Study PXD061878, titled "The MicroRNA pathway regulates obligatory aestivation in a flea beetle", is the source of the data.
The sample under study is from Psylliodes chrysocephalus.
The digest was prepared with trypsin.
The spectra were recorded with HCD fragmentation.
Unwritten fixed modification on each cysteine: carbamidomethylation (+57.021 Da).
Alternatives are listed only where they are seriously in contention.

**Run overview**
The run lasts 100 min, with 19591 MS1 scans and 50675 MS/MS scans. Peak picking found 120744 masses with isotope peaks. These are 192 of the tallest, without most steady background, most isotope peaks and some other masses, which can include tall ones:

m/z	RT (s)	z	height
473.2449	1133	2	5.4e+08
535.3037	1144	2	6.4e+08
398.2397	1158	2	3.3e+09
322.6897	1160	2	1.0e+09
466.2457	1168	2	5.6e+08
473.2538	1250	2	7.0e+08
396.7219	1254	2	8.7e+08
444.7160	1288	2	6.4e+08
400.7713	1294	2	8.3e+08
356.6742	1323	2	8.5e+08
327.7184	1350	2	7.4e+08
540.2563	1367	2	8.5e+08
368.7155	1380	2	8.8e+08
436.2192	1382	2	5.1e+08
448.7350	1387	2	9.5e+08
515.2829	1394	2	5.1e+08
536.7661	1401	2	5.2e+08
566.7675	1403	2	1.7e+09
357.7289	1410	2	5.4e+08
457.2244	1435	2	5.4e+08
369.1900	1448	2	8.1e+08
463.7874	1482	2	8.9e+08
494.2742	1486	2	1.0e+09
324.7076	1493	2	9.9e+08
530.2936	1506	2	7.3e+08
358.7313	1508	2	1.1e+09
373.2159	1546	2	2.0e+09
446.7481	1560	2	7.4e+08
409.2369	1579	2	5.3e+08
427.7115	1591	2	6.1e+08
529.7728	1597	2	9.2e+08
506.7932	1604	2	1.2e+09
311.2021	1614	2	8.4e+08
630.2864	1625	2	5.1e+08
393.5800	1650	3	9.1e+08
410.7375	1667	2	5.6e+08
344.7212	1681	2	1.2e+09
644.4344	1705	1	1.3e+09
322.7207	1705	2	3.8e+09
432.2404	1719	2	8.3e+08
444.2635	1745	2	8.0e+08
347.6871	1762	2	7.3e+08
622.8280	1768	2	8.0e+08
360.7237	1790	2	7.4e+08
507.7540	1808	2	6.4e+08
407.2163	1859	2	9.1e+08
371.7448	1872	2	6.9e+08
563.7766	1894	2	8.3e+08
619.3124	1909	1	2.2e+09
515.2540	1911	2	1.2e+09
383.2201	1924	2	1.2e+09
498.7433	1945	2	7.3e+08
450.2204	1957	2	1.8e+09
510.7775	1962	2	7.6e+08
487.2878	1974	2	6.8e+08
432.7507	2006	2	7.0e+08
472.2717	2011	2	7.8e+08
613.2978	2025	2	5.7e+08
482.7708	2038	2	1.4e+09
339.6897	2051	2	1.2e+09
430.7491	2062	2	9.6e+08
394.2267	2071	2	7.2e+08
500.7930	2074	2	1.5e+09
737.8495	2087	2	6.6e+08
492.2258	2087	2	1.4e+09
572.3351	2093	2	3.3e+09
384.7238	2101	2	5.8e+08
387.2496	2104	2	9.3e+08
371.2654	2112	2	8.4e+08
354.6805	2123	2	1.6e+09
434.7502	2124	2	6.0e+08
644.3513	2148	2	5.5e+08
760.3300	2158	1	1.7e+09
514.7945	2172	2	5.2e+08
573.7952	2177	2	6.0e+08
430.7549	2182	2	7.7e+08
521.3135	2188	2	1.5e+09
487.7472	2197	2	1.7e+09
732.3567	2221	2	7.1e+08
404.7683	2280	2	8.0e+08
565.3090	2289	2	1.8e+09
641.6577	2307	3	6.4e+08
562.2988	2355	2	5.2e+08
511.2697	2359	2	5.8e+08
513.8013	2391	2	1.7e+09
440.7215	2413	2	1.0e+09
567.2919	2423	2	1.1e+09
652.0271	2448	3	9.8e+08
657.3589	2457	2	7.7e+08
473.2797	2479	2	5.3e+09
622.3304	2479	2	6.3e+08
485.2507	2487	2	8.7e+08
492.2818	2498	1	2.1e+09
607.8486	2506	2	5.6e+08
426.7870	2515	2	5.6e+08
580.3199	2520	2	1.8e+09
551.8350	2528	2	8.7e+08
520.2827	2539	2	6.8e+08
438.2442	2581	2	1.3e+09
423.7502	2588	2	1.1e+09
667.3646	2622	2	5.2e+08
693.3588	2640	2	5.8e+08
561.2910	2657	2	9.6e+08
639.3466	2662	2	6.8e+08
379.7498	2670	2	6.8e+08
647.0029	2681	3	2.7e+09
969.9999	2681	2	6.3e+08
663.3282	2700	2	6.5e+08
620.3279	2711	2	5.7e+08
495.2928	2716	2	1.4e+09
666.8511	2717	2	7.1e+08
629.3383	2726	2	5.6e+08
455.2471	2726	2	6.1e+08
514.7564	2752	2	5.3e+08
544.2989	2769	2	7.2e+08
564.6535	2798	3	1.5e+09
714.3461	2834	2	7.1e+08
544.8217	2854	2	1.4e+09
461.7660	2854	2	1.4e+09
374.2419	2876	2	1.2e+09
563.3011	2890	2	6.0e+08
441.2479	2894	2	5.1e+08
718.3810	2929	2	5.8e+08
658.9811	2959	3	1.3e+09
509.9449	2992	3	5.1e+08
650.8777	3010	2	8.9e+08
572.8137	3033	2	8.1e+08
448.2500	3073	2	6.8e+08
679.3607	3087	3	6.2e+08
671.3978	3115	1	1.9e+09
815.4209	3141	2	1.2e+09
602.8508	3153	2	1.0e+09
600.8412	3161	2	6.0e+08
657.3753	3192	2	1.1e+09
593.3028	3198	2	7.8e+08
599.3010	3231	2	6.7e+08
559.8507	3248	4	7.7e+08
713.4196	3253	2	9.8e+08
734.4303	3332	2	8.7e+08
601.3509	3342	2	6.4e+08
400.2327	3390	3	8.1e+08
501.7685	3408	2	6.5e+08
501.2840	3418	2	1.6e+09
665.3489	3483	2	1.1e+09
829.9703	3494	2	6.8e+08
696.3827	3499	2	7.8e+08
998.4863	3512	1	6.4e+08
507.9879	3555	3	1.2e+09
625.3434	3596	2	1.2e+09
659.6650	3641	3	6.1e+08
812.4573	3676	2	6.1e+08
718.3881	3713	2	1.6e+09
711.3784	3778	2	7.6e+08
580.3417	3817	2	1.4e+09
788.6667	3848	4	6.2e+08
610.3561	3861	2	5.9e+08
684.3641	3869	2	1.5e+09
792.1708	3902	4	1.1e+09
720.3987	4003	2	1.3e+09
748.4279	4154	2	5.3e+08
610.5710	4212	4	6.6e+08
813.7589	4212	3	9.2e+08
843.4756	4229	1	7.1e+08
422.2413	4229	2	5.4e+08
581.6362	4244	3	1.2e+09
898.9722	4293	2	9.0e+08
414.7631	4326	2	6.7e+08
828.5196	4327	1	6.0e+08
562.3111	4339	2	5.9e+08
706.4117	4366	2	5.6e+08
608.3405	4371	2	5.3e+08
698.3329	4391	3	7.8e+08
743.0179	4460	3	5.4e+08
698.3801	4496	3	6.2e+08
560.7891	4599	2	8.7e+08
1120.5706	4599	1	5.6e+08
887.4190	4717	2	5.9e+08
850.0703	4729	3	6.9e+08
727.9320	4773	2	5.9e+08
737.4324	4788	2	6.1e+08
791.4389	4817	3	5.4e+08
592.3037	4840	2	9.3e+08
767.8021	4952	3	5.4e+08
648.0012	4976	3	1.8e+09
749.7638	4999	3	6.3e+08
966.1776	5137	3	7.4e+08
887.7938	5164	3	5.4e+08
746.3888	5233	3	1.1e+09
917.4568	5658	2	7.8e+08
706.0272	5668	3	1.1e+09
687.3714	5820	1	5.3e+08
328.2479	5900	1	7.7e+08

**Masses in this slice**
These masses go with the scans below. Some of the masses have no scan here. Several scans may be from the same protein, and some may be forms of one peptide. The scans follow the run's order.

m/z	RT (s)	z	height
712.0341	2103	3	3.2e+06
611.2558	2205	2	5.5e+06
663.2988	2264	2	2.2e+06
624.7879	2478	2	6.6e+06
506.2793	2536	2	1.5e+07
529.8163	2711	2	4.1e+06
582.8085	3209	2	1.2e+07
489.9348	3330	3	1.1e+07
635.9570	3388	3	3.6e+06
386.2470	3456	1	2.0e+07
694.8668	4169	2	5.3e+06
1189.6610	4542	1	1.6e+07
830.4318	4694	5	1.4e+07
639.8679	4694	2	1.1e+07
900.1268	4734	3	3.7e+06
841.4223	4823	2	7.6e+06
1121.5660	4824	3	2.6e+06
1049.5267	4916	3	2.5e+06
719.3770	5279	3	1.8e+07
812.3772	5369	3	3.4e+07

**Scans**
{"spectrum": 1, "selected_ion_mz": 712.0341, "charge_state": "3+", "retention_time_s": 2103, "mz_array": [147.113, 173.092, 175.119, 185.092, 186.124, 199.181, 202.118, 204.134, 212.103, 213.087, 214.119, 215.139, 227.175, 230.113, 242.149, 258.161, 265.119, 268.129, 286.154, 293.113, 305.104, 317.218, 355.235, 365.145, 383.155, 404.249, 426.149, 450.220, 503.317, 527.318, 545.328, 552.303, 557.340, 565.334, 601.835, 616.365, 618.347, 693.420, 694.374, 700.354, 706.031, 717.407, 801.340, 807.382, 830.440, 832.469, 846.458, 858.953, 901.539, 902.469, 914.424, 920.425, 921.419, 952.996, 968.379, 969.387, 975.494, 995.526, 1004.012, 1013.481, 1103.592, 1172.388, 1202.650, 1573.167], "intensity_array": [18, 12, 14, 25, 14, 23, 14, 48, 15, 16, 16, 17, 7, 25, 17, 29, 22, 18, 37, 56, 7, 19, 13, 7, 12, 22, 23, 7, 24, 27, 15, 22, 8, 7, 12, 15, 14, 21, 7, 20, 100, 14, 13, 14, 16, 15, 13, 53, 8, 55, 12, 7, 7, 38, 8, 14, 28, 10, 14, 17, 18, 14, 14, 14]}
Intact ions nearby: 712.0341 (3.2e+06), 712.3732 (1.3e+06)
Candidates:
1. QTTSGSQEIVKEEVDVSIGK (confidence 0.99)
Source protein: Aspartate--tRNA ligase, cytoplasmic (PSYICH_LOCUS49, A0A9P0G6Y5)
Assignments: p-H2O(3+) (706.03), y17(2+) (902.47), y16(2+) (858.95), y2 (204.13), y18(2+) (953.00), y9 (975.49), b2 (230.11), y5 (503.32), y10(2+) (552.30), y4 (404.25), y3 (317.22), y10 (1103.59), y1 (147.11), b10-H2O (1013.48), b2-NH3 (213.09), y15(2+) (830.44), b2-H2O (212.10), y11 (1202.65), a2 (202.12), y2-H2O (186.12), y6 (618.35), b15-H2O(2+) (807.38), y7 (717.41), b8-H2O (801.34), y8 (846.46), b9-H2O (914.42), y11(2+) (601.84)

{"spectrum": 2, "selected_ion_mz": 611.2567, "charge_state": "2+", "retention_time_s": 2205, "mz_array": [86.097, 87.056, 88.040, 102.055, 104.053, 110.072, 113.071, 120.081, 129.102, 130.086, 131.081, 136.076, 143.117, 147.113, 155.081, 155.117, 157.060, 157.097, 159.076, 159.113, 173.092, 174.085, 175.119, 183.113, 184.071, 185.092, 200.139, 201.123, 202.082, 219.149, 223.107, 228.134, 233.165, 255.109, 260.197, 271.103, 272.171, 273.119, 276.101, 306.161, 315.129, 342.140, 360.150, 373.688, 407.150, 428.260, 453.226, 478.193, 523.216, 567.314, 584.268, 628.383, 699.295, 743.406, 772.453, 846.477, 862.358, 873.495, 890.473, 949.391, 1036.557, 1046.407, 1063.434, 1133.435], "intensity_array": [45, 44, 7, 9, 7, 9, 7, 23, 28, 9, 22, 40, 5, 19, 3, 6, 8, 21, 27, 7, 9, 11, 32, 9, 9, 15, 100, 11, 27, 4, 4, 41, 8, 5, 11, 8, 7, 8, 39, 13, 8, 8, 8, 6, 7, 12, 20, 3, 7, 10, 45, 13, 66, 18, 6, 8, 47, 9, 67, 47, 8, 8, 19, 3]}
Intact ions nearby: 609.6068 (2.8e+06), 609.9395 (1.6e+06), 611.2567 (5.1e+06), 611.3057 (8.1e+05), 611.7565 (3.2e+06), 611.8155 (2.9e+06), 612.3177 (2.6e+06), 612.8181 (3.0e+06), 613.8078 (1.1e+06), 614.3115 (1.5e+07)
Candidates:
1. ASNSYDMFMR (confidence 0.99)
Source protein: Aspartate--tRNA ligase, cytoplasmic (PSYICH_LOCUS49, A0A9P0G6Y5)
Assignments: y5 (699.30), y6 (862.36), y7 (949.39), y4 (584.27), imm(N) (87.06), imm(Y) (136.08), y1 (175.12), b2 (159.08), imm(F) (120.08), a2 (131.08), y3 (453.23), y8 (1063.43), y2 (306.16), b4 (360.15), b3 (273.12), y8-NH3 (1046.41), b4-H2O (342.14), imm(D) (88.04), imm(M) (104.05), b5 (523.22), b3-H2O (255.11), y9-NH3 (1133.44)

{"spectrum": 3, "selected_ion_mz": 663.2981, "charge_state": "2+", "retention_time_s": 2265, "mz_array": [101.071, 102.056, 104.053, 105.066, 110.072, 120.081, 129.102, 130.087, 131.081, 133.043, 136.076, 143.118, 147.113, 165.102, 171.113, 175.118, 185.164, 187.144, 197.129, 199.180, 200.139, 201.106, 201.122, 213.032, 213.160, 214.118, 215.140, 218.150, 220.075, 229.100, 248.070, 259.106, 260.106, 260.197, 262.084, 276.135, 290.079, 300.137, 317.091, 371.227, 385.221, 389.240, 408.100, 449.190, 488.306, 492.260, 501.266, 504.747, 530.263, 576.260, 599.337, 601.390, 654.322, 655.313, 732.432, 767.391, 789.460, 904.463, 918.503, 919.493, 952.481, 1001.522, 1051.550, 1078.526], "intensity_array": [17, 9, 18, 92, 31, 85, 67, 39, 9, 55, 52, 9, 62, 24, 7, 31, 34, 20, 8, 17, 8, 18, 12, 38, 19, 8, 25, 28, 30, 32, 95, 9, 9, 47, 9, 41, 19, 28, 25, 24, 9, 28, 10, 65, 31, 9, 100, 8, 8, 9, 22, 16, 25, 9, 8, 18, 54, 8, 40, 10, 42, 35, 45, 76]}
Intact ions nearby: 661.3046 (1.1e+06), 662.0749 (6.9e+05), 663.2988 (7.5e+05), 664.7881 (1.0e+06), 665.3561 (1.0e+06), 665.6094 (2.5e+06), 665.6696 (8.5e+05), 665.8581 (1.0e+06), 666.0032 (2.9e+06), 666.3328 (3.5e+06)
Candidates:
1. SCCEGMLVELK (confidence 0.99)
Source protein: PAT complex subunit CCDC47 (PSYICH_LOCUS7233, A0A9P0CTK5)
Assignments: b2 (248.07), y9 (1078.53), y1-H2O (129.10), y1 (147.11), imm(C(cam)) (133.04), y7 (789.46), y2 (260.20), y8 (918.50), y1-NH3 (130.09), y4 (488.31), a2 (220.08), y3 (389.24), y3-H2O (371.23), imm(M) (104.05), y5 (601.39), b3 (408.10), imm(E) (102.06), y6 (732.43)

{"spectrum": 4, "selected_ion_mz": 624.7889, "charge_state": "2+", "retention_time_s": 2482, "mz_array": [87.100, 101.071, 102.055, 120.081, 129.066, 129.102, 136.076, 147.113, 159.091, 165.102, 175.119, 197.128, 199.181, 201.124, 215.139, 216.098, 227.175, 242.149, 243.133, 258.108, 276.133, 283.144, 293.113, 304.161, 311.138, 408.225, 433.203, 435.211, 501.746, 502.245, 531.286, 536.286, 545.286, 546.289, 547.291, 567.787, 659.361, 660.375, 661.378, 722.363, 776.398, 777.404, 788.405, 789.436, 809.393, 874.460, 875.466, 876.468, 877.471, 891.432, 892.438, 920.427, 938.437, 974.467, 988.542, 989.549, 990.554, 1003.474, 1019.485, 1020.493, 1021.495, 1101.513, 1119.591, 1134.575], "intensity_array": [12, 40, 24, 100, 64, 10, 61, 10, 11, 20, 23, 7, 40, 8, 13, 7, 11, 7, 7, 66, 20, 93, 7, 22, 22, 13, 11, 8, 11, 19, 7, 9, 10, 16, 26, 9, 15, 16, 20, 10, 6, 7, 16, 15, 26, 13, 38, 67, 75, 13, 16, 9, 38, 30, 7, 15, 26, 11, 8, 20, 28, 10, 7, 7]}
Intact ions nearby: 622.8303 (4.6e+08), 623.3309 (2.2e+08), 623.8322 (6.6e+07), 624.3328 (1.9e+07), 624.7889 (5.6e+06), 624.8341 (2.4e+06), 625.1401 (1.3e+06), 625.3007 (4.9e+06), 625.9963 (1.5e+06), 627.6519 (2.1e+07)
Candidates:
1. FYESWQNFK (confidence 0.99)
Source protein: Mitochondrial import inner membrane translocase subunit TIM44 (PSYICH_LOCUS384, A0A9P0CDF3)
Assignments: imm(F) (120.08), a2 (283.14), imm(Y) (136.08), imm(Q) (101.07), y7 (938.44), y6 (809.39), imm(E) (102.06), b2 (311.14), y3 (408.23), imm(W) (159.09), y1-H2O (129.10), y8 (1101.51), y5 (722.36), y1 (147.11), y4 (536.29), y7-H2O (920.43)

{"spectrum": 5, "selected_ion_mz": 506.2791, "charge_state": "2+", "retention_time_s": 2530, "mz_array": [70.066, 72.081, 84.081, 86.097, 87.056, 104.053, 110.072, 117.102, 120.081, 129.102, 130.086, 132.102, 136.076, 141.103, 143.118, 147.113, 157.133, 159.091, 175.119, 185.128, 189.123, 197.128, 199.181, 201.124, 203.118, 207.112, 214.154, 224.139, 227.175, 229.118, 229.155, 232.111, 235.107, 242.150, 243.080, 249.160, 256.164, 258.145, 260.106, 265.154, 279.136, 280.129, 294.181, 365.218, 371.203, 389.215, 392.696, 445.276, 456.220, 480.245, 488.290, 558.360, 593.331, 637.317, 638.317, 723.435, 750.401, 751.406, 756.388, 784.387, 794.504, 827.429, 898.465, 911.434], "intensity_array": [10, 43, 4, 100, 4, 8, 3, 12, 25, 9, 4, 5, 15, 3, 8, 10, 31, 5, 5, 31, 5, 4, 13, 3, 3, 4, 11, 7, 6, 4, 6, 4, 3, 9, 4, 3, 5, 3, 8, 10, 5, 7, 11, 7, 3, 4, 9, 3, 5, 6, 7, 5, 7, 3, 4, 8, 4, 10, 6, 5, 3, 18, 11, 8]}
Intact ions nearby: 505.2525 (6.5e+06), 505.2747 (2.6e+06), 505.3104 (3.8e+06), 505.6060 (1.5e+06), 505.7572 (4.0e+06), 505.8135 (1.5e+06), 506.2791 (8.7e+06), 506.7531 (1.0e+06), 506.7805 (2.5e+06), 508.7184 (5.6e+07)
Candidates:
1. IAAYIDAFK (confidence 0.99)
Source protein: Aspartate--tRNA ligase, cytoplasmic (PSYICH_LOCUS49, A0A9P0G6Y5)
Assignments: imm(L/I) (86.10), a2 (157.13), b2 (185.13), imm(F) (120.08), y7 (827.43), imm(Y) (136.08), y2 (294.18), y8 (898.47), y1 (147.11), y1-H2O (129.10), y5 (593.33), y3 (365.22), y6 (756.39), y4 (480.25), b3 (256.16), y1-NH3 (130.09), imm(K-NH3) (84.08), internal AY-CO (207.11), internal ID (229.12), y4-NH3(2+) (232.11), internal AY (235.11), internal ID-CO (201.12)

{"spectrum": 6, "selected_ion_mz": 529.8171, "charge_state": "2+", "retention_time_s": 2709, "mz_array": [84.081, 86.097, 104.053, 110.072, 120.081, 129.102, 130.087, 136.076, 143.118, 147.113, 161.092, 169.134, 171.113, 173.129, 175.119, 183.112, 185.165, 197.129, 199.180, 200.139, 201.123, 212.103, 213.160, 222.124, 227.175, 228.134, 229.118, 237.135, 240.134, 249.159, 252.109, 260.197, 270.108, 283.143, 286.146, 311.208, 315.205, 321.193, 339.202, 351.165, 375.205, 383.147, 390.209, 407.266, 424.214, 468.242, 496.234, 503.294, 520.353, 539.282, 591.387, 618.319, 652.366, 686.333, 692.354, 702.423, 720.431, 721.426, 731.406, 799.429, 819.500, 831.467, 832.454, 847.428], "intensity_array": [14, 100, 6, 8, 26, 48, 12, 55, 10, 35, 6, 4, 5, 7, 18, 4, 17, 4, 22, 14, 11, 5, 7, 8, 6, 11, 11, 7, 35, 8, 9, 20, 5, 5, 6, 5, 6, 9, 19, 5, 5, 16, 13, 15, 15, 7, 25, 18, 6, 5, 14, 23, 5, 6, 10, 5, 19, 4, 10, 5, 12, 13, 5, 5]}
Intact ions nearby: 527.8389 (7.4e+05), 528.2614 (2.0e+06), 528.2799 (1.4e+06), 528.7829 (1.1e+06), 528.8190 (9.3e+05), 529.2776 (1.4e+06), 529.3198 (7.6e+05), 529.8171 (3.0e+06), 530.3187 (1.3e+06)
Candidates:
1. (pyro)-QKVEAIFLK (confidence 0.99)
Source protein: PAT complex subunit CCDC47 (PSYICH_LOCUS7233, A0A9P0CTK5)
Assignments: imm(L/I) (86.10), y1-H2O (129.10), y1 (147.11), b2 (240.13), imm(F) (120.08), y2 (260.20), y6 (720.43), b3 (339.20), y3 (407.27), imm(K-NH3) (84.08), y5 (591.39), y7 (819.50), y1-NH3 (130.09), internal VE (229.12), internal VE-CO (201.12), b3-H2O (321.19), b2-H2O (222.12), b4 (468.24), y4 (520.35), b7 (799.43), y6-H2O (702.42), a3 (311.21), b6 (652.37), b5 (539.28)

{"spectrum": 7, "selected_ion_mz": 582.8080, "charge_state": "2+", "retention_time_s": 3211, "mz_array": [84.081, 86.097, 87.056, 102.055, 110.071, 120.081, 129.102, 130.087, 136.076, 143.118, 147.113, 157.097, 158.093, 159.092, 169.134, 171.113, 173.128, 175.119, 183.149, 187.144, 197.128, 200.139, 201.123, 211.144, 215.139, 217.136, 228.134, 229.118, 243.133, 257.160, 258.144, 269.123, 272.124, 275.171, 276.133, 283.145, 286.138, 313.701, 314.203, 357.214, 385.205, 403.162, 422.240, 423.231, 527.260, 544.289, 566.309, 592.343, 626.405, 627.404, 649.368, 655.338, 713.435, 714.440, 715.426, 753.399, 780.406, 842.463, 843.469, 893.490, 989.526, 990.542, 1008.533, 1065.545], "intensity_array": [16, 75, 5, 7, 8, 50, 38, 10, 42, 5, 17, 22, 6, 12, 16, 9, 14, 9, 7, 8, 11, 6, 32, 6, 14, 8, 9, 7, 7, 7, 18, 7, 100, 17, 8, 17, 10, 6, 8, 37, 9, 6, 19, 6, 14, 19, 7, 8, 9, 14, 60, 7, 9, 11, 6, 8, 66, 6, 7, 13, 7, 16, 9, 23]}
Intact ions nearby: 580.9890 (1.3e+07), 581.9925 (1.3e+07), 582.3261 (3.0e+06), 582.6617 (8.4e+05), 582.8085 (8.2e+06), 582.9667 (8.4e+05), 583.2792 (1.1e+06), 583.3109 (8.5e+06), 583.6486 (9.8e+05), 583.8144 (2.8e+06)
Candidates:
1. VGDIMGGLFQK (confidence 0.99)
Source protein: Mitochondrial import inner membrane translocase subunit TIM44 (PSYICH_LOCUS384, A0A9P0CDF3)
Assignments: b3 (272.12), imm(L/I) (86.10), y7 (780.41), y6 (649.37), imm(F) (120.08), a2 (129.10), a4 (357.21), internal DI-CO (201.12), y10 (1065.55), b2 (157.10), y3 (422.24), y2-NH3 (258.14), y1 (147.11), y2 (275.17), imm(K-NH3) (84.08), y8 (893.49), y1-NH3 (130.09), internal GDI (286.14), b4 (385.21), internal GL (171.11), internal GGL (228.13), y5 (592.34), internal FQ (276.13), internal DI (229.12), y2-H2O (257.16), internal GL-CO (143.12)

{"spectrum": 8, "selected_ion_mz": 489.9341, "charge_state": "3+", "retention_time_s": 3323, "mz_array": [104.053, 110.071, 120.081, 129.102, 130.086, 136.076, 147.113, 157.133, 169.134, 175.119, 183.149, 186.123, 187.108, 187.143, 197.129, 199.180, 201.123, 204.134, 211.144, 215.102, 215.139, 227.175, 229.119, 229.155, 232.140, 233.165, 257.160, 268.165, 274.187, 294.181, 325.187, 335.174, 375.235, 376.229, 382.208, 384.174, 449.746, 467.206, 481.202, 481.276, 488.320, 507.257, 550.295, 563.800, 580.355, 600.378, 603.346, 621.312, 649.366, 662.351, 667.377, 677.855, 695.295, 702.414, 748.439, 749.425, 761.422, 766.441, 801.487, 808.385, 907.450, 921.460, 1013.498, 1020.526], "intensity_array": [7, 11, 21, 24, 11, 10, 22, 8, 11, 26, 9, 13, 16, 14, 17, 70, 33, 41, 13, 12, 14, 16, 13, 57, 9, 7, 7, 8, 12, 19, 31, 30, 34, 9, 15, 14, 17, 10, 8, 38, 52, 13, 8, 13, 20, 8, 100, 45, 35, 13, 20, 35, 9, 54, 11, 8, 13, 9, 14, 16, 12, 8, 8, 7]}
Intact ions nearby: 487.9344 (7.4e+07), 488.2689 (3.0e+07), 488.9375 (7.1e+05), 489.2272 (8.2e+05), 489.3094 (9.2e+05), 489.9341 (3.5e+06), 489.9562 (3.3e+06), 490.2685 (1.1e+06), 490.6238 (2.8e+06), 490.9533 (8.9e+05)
Candidates:
1. ILDIDHVDLVMGK (confidence 0.99)
Source protein: Mitochondrial import inner membrane translocase subunit TIM44 (PSYICH_LOCUS384, A0A9P0CDF3)
Assignments: a2 (199.18), y11(2+) (621.31), y2 (204.13), y12(2+) (677.86), y3 (335.17), y1-H2O (129.10), y1 (147.11), y8(2+) (449.75), b2 (227.18), y2-NH3 (187.11), y7 (761.42), y6 (662.35), y10(2+) (563.80), y2-H2O (186.12), y9(2+) (507.26), y1-NH3 (130.09), imm(H) (110.07), b8 (921.46), internal DIDH (481.20), imm(M) (104.05)

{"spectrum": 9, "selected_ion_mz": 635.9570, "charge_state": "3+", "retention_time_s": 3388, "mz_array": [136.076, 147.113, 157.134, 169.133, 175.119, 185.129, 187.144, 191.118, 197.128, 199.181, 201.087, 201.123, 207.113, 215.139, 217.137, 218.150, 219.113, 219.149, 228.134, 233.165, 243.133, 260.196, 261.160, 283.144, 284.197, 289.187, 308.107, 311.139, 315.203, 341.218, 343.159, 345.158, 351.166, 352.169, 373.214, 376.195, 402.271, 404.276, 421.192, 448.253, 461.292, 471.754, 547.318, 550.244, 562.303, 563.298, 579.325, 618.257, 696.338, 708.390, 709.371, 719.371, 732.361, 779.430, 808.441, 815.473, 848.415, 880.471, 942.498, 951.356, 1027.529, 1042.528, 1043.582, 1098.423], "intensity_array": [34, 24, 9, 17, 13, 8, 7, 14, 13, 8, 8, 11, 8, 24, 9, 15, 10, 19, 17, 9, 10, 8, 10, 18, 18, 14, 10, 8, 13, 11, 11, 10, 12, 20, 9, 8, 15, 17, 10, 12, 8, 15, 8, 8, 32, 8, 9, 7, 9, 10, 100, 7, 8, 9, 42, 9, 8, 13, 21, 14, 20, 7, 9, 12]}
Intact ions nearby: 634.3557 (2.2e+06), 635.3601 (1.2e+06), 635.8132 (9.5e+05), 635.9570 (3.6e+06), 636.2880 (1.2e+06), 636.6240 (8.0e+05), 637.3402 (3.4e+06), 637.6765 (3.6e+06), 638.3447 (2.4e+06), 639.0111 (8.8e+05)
Candidates:
1. MNKEDMDSFVFCLAAK (confidence 0.99)
Source protein: PAT complex subunit CCDC47 (PSYICH_LOCUS7233, A0A9P0CTK5)
Assignments: y6 (709.37), y7 (808.44), y5 (562.30), y1 (147.11), y2 (218.15), y4 (402.27), y3 (289.19), b8 (951.36), b9 (1098.42), y2-NH3 (201.12), internal CLA (345.16), internal FCL (421.19), b5 (618.26)

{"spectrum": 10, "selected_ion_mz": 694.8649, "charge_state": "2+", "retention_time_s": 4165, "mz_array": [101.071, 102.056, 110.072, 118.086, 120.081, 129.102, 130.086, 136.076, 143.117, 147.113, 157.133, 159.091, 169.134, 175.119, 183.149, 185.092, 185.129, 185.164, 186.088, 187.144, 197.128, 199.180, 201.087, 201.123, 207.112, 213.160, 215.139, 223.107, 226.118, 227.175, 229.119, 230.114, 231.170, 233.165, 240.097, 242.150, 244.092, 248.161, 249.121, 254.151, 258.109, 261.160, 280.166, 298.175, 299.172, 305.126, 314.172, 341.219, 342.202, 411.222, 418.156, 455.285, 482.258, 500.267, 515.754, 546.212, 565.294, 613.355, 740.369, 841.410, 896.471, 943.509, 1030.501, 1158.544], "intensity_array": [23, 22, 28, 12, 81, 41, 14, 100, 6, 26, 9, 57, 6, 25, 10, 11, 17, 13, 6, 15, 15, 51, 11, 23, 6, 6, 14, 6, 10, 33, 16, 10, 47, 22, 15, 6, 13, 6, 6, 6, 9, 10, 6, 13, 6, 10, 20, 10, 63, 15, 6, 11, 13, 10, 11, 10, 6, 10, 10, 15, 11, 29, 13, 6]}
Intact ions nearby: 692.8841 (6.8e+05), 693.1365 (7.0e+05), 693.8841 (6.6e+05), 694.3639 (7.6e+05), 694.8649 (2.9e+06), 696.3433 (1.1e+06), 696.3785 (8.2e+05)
Candidates:
1. LLDLSASSNEQLV (confidence 0.99)
Source protein: Mitochondrial import inner membrane translocase subunit TIM44 (PSYICH_LOCUS384, A0A9P0CDF3)
Assignments: b3 (342.20), a2 (199.18), y2 (231.17), b2 (227.18), imm(Q) (101.07), imm(E) (102.06), b10 (1030.50), y1 (118.09), b4 (455.29), b6 (613.36), y3-H2O (341.22), y2-H2O (213.16), internal SSNE (418.16)

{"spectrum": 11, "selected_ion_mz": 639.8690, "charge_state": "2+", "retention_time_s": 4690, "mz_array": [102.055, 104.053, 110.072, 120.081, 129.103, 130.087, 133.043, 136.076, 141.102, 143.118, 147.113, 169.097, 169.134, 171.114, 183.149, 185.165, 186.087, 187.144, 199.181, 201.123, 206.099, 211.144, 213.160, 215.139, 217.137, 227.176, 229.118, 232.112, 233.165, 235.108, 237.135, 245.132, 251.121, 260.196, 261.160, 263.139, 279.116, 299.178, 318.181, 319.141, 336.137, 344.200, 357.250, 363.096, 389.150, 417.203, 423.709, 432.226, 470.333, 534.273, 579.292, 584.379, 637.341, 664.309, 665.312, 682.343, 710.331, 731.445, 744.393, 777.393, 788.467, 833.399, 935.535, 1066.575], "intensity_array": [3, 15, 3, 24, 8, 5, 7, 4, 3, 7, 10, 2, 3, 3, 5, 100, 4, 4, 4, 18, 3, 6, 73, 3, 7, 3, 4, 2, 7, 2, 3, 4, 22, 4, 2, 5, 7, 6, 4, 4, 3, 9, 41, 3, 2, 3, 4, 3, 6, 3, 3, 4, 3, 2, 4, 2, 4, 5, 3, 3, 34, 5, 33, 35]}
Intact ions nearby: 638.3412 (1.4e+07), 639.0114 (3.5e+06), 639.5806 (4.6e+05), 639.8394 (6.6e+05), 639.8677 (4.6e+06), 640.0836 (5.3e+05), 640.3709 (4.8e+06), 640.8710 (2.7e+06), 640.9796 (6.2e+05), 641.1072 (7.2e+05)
Candidates:
1. VIMFGFNLPIK (confidence 0.99)
Source protein: PAT complex subunit CCDC47 (PSYICH_LOCUS7233, A0A9P0CTK5)
Assignments: a2 (185.17), b2 (213.16), y3 (357.25), y9 (1066.58), y7 (788.47), y8 (935.54), imm(F) (120.08), internal MF-CO (251.12), imm(M) (104.05), y1 (147.11), b3 (344.20), y1-H2O (129.10), internal IM-CO (217.14), internal MF (279.12), y4 (470.33), internal LP (211.14), y6 (731.45), internal LP-CO (183.15), y1-NH3 (130.09), internal GFN (319.14), y2 (260.20), y5 (584.38), internal IM (245.13), internal MFG (336.14), internal GFNL (432.23)

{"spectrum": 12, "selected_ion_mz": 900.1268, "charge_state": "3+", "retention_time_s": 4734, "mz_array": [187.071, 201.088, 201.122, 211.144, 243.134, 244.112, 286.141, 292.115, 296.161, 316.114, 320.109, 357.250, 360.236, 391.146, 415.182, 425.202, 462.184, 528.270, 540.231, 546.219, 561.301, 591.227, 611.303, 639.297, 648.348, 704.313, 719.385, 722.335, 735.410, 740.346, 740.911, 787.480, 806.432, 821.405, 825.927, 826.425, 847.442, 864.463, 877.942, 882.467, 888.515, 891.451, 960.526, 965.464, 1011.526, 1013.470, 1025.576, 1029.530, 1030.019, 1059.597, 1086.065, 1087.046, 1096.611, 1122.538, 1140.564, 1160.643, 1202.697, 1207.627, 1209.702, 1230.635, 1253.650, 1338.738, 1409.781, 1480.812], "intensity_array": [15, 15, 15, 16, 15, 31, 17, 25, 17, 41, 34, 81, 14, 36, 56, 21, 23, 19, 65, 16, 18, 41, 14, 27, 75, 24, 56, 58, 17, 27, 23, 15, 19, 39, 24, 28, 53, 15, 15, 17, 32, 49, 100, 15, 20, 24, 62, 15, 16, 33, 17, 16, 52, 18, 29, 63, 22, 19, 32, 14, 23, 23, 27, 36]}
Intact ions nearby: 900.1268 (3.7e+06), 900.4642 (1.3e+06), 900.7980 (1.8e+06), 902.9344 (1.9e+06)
Candidates:
1. GDLEILKDWCHEGPFNLFAVPIK (confidence 0.90)
Source protein: Mitochondrial import inner membrane translocase subunit TIM44 (PSYICH_LOCUS384, A0A9P0CDF3)
Assignments: y3 (357.25), b4 (415.18), b12-NH3(2+) (740.35), y11 (1202.70), b5 (528.27), b3 (286.14), y18(2+) (1086.07), y17(2+) (1029.53), y16(2+) (965.46)

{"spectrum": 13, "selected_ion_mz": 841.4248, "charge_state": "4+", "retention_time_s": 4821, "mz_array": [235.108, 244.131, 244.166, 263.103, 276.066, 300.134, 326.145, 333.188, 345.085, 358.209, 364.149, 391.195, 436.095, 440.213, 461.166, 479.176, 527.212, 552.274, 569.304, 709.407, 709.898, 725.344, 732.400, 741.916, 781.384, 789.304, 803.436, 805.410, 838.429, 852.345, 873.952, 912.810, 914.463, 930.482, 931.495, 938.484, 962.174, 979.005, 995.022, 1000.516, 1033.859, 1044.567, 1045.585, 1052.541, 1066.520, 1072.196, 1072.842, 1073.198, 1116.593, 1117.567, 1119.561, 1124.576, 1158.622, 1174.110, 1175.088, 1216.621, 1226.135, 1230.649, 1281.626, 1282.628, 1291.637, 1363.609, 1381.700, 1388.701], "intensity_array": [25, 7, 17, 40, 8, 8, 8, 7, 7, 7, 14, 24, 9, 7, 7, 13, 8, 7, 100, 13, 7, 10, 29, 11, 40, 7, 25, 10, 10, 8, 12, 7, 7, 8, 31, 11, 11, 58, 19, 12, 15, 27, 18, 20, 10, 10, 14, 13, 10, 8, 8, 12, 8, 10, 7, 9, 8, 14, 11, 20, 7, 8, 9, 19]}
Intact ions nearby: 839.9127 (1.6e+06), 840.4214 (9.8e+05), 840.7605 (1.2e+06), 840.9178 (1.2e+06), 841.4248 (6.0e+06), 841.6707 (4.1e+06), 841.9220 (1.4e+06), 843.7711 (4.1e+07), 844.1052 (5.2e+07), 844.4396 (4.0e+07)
Candidates:
1. FDTDFYILDKFPLAVRPFYTMPDPNNPK as its M+1 isotope (confidence 0.99)
Source protein: Aspartate--tRNA ligase, cytoplasmic (PSYICH_LOCUS49, A0A9P0G6Y5)
Assignments: y5 (569.30), y17(2+) (979.01), b2 (263.10), y7 (781.38), a2 (235.11), y7(2+) (391.20), y18(2+) (1052.54), b21-NH3(2+) (1282.63), y2 (244.17), y26(3+) (1033.86), b3 (364.15), y21(2+) (1230.65), b4 (479.18), y19(2+) (1116.59), y14(2+) (838.43), y27(3+) (1072.20), y20(2+) (1174.11), b20-H2O(2+) (1216.62), internal PNN (326.15), y16(2+) (930.48), internal TDFY (527.21), y23(3+) (912.81), b19(2+) (1175.09), b6 (789.30), b4-H2O (461.17), y5-NH3 (552.27), internal DK (244.13), y3 (358.21)

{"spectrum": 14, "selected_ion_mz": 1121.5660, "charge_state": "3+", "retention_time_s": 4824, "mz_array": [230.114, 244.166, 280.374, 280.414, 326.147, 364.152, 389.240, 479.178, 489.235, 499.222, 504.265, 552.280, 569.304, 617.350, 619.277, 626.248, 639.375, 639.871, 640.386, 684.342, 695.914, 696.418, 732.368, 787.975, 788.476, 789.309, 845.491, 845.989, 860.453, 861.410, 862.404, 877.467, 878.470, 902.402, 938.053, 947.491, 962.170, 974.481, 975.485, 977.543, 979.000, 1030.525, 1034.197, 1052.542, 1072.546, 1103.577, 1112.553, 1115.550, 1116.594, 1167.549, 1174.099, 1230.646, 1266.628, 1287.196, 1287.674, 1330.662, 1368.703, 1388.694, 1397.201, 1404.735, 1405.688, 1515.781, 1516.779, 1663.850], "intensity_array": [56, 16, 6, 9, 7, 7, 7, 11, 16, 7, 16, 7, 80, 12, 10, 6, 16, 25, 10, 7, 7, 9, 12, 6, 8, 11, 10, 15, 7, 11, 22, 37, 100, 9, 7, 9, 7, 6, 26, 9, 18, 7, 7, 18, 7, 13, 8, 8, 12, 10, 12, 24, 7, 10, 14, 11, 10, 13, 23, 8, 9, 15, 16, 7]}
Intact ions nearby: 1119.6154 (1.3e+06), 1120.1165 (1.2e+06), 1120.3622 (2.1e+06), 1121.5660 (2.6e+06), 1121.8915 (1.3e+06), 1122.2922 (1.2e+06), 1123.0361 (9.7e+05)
Candidates:
1. FDTDFYILDKFPLAVRPFYTMPDPNNPK as its M+1 isotope (confidence 0.90)
Source protein: Aspartate--tRNA ligase, cytoplasmic (PSYICH_LOCUS49, A0A9P0G6Y5)
Assignments: y5 (569.30), y21(2+) (1230.65), b23(2+) (1397.20), y18(2+) (1052.54), y17(2+) (979.00), y2 (244.17), b23-NH3(2+) (1388.69), y19(2+) (1116.59), y20(2+) (1174.10), b22-H2O(2+) (1330.66), b4 (479.18), b6 (789.31), y22(2+) (1287.20), y23(2+) (1368.70), b11 (1405.69), b7 (902.40), p-NH3(3+) (1115.55), internal PNN (326.15), b3 (364.15), y6 (684.34), y5-NH3 (552.28), b5 (626.25)

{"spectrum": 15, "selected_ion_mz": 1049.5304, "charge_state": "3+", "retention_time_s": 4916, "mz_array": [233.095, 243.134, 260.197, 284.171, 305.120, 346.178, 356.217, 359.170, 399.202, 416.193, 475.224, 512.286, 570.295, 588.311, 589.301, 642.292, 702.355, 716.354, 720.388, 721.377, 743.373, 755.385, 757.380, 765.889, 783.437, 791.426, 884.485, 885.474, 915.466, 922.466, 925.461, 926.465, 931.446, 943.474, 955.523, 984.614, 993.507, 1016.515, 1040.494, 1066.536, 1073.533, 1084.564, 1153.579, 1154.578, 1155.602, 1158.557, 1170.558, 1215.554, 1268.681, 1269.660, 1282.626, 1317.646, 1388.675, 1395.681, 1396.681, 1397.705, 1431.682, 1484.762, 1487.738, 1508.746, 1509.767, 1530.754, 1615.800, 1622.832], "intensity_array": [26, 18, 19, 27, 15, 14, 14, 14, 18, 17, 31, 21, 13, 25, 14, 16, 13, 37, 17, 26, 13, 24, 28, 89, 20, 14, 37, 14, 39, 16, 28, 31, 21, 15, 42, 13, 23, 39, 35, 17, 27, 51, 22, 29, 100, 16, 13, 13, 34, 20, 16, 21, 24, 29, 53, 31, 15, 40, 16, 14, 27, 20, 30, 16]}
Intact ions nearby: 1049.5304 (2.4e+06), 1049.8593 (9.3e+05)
Candidates:
1. KPGQNYNITGPFNVMSEIAEATSAILDHK as its M+1 isotope (confidence 0.99)
Source protein: PAT complex subunit CCDC47 (PSYICH_LOCUS7233, A0A9P0CTK5)
Assignments: y11 (1155.60), b14(2+) (765.89), y10 (1084.56), y9 (955.52), y14 (1484.76), b8 (915.47), b9 (1016.52), b13(2+) (716.35), y8 (884.49), y12 (1268.68), y15 (1615.80), b11-NH3 iso1 (1154.58), b14-NH3(2+) (757.38), b10 (1073.53), y2 (284.17), b11-NH3 (1153.58), b12 (1317.65), y4 (512.29), y7 (783.44), b14 (1530.75), internal EI (243.13), y3 (399.20), internal GPFN (416.19), b13 (1431.68), internal PFN (359.17)

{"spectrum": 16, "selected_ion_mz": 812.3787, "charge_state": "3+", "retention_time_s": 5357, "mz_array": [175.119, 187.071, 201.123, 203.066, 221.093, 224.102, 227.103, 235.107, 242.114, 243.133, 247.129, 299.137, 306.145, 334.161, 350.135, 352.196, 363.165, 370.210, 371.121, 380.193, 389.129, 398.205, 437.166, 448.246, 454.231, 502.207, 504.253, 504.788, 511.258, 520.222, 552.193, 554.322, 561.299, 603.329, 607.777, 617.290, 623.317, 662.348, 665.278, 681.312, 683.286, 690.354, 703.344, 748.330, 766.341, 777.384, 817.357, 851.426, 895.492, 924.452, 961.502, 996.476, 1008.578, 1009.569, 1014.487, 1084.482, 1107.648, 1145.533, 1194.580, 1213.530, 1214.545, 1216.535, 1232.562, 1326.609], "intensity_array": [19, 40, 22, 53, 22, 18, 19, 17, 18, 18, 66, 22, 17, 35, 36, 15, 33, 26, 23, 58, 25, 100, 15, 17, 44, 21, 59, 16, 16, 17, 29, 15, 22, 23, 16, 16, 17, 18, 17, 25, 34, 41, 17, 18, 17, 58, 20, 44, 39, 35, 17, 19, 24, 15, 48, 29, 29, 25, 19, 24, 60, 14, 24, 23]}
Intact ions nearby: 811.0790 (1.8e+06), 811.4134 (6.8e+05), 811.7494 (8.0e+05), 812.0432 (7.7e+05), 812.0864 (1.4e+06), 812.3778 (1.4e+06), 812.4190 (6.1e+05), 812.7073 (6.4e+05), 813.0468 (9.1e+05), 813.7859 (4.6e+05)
Candidates: no peptide assigned
Part of the spectrum fits: LPLDTLQNLVLECFSSVTNNR (3+), giving y1 (175.12), y4 (504.25), y6 (690.35), y7 (777.38), b8 (895.49), y8 (924.45), b9 (1008.58), y9 (1084.48), b10 (1107.65), y10 (1213.53), y11 (1326.61)

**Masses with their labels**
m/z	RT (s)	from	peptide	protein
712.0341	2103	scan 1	QTTSGSQEIVKEEVDVSIGK	Aspartate--tRNA ligase, cytoplasmic (A0A9P0G6Y5)
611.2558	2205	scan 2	ASNSYDMFMR	Aspartate--tRNA ligase, cytoplasmic (A0A9P0G6Y5)
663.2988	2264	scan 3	SCCEGMLVELK	PAT complex subunit CCDC47 (A0A9P0CTK5)
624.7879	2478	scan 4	FYESWQNFK	Mitochondrial import inner membrane translocase subunit TIM44 (A0A9P0CDF3)
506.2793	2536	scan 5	IAAYIDAFK	Aspartate--tRNA ligase, cytoplasmic (A0A9P0G6Y5)
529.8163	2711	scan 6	(pyro)-QKVEAIFLK	PAT complex subunit CCDC47 (A0A9P0CTK5)
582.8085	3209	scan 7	VGDIMGGLFQK	Mitochondrial import inner membrane translocase subunit TIM44 (A0A9P0CDF3)
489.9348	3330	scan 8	ILDIDHVDLVMGK	Mitochondrial import inner membrane translocase subunit TIM44 (A0A9P0CDF3)
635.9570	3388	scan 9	MNKEDMDSFVFCLAAK	PAT complex subunit CCDC47 (A0A9P0CTK5)
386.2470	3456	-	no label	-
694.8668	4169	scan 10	LLDLSASSNEQLV	Mitochondrial import inner membrane translocase subunit TIM44 (A0A9P0CDF3)
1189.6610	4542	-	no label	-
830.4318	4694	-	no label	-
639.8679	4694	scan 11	VIMFGFNLPIK	PAT complex subunit CCDC47 (A0A9P0CTK5)
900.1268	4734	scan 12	GDLEILKDWCHEGPFNLFAVPIK	Mitochondrial import inner membrane translocase subunit TIM44 (A0A9P0CDF3)
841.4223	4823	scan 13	FDTDFYILDKFPLAVRPFYTMPDPNNPK as its M+1 isotope	Aspartate--tRNA ligase, cytoplasmic (A0A9P0G6Y5)
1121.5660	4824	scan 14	FDTDFYILDKFPLAVRPFYTMPDPNNPK as its M+1 isotope	Aspartate--tRNA ligase, cytoplasmic (A0A9P0G6Y5)
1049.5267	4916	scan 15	KPGQNYNITGPFNVMSEIAEATSAILDHK as its M+1 isotope	PAT complex subunit CCDC47 (A0A9P0CTK5)
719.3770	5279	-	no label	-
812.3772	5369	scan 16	no label	-

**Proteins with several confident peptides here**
- Scans 1, 2, 5, 13 and 14: 4 peptides of Aspartate--tRNA ligase, cytoplasmic (PSYICH_LOCUS49, A0A9P0G6Y5). These scans cover residues 34-53, 410-447 and 478-486 of its 527 residues.
- Scans 3, 6, 9, 11 and 15: 5 peptides of PAT complex subunit CCDC47 (PSYICH_LOCUS7233, A0A9P0CTK5). These scans cover residues 197-207, 235-250, 271-299, 340-350 and 393-401 of its 462 residues.
- Scans 4, 7, 8, 10 and 12: 5 peptides of Mitochondrial import inner membrane translocase subunit TIM44 (PSYICH_LOCUS384, A0A9P0CDF3). These scans cover residues 204-212, 246-256, 297-319, 332-344 and 403-415 of its 415 residues.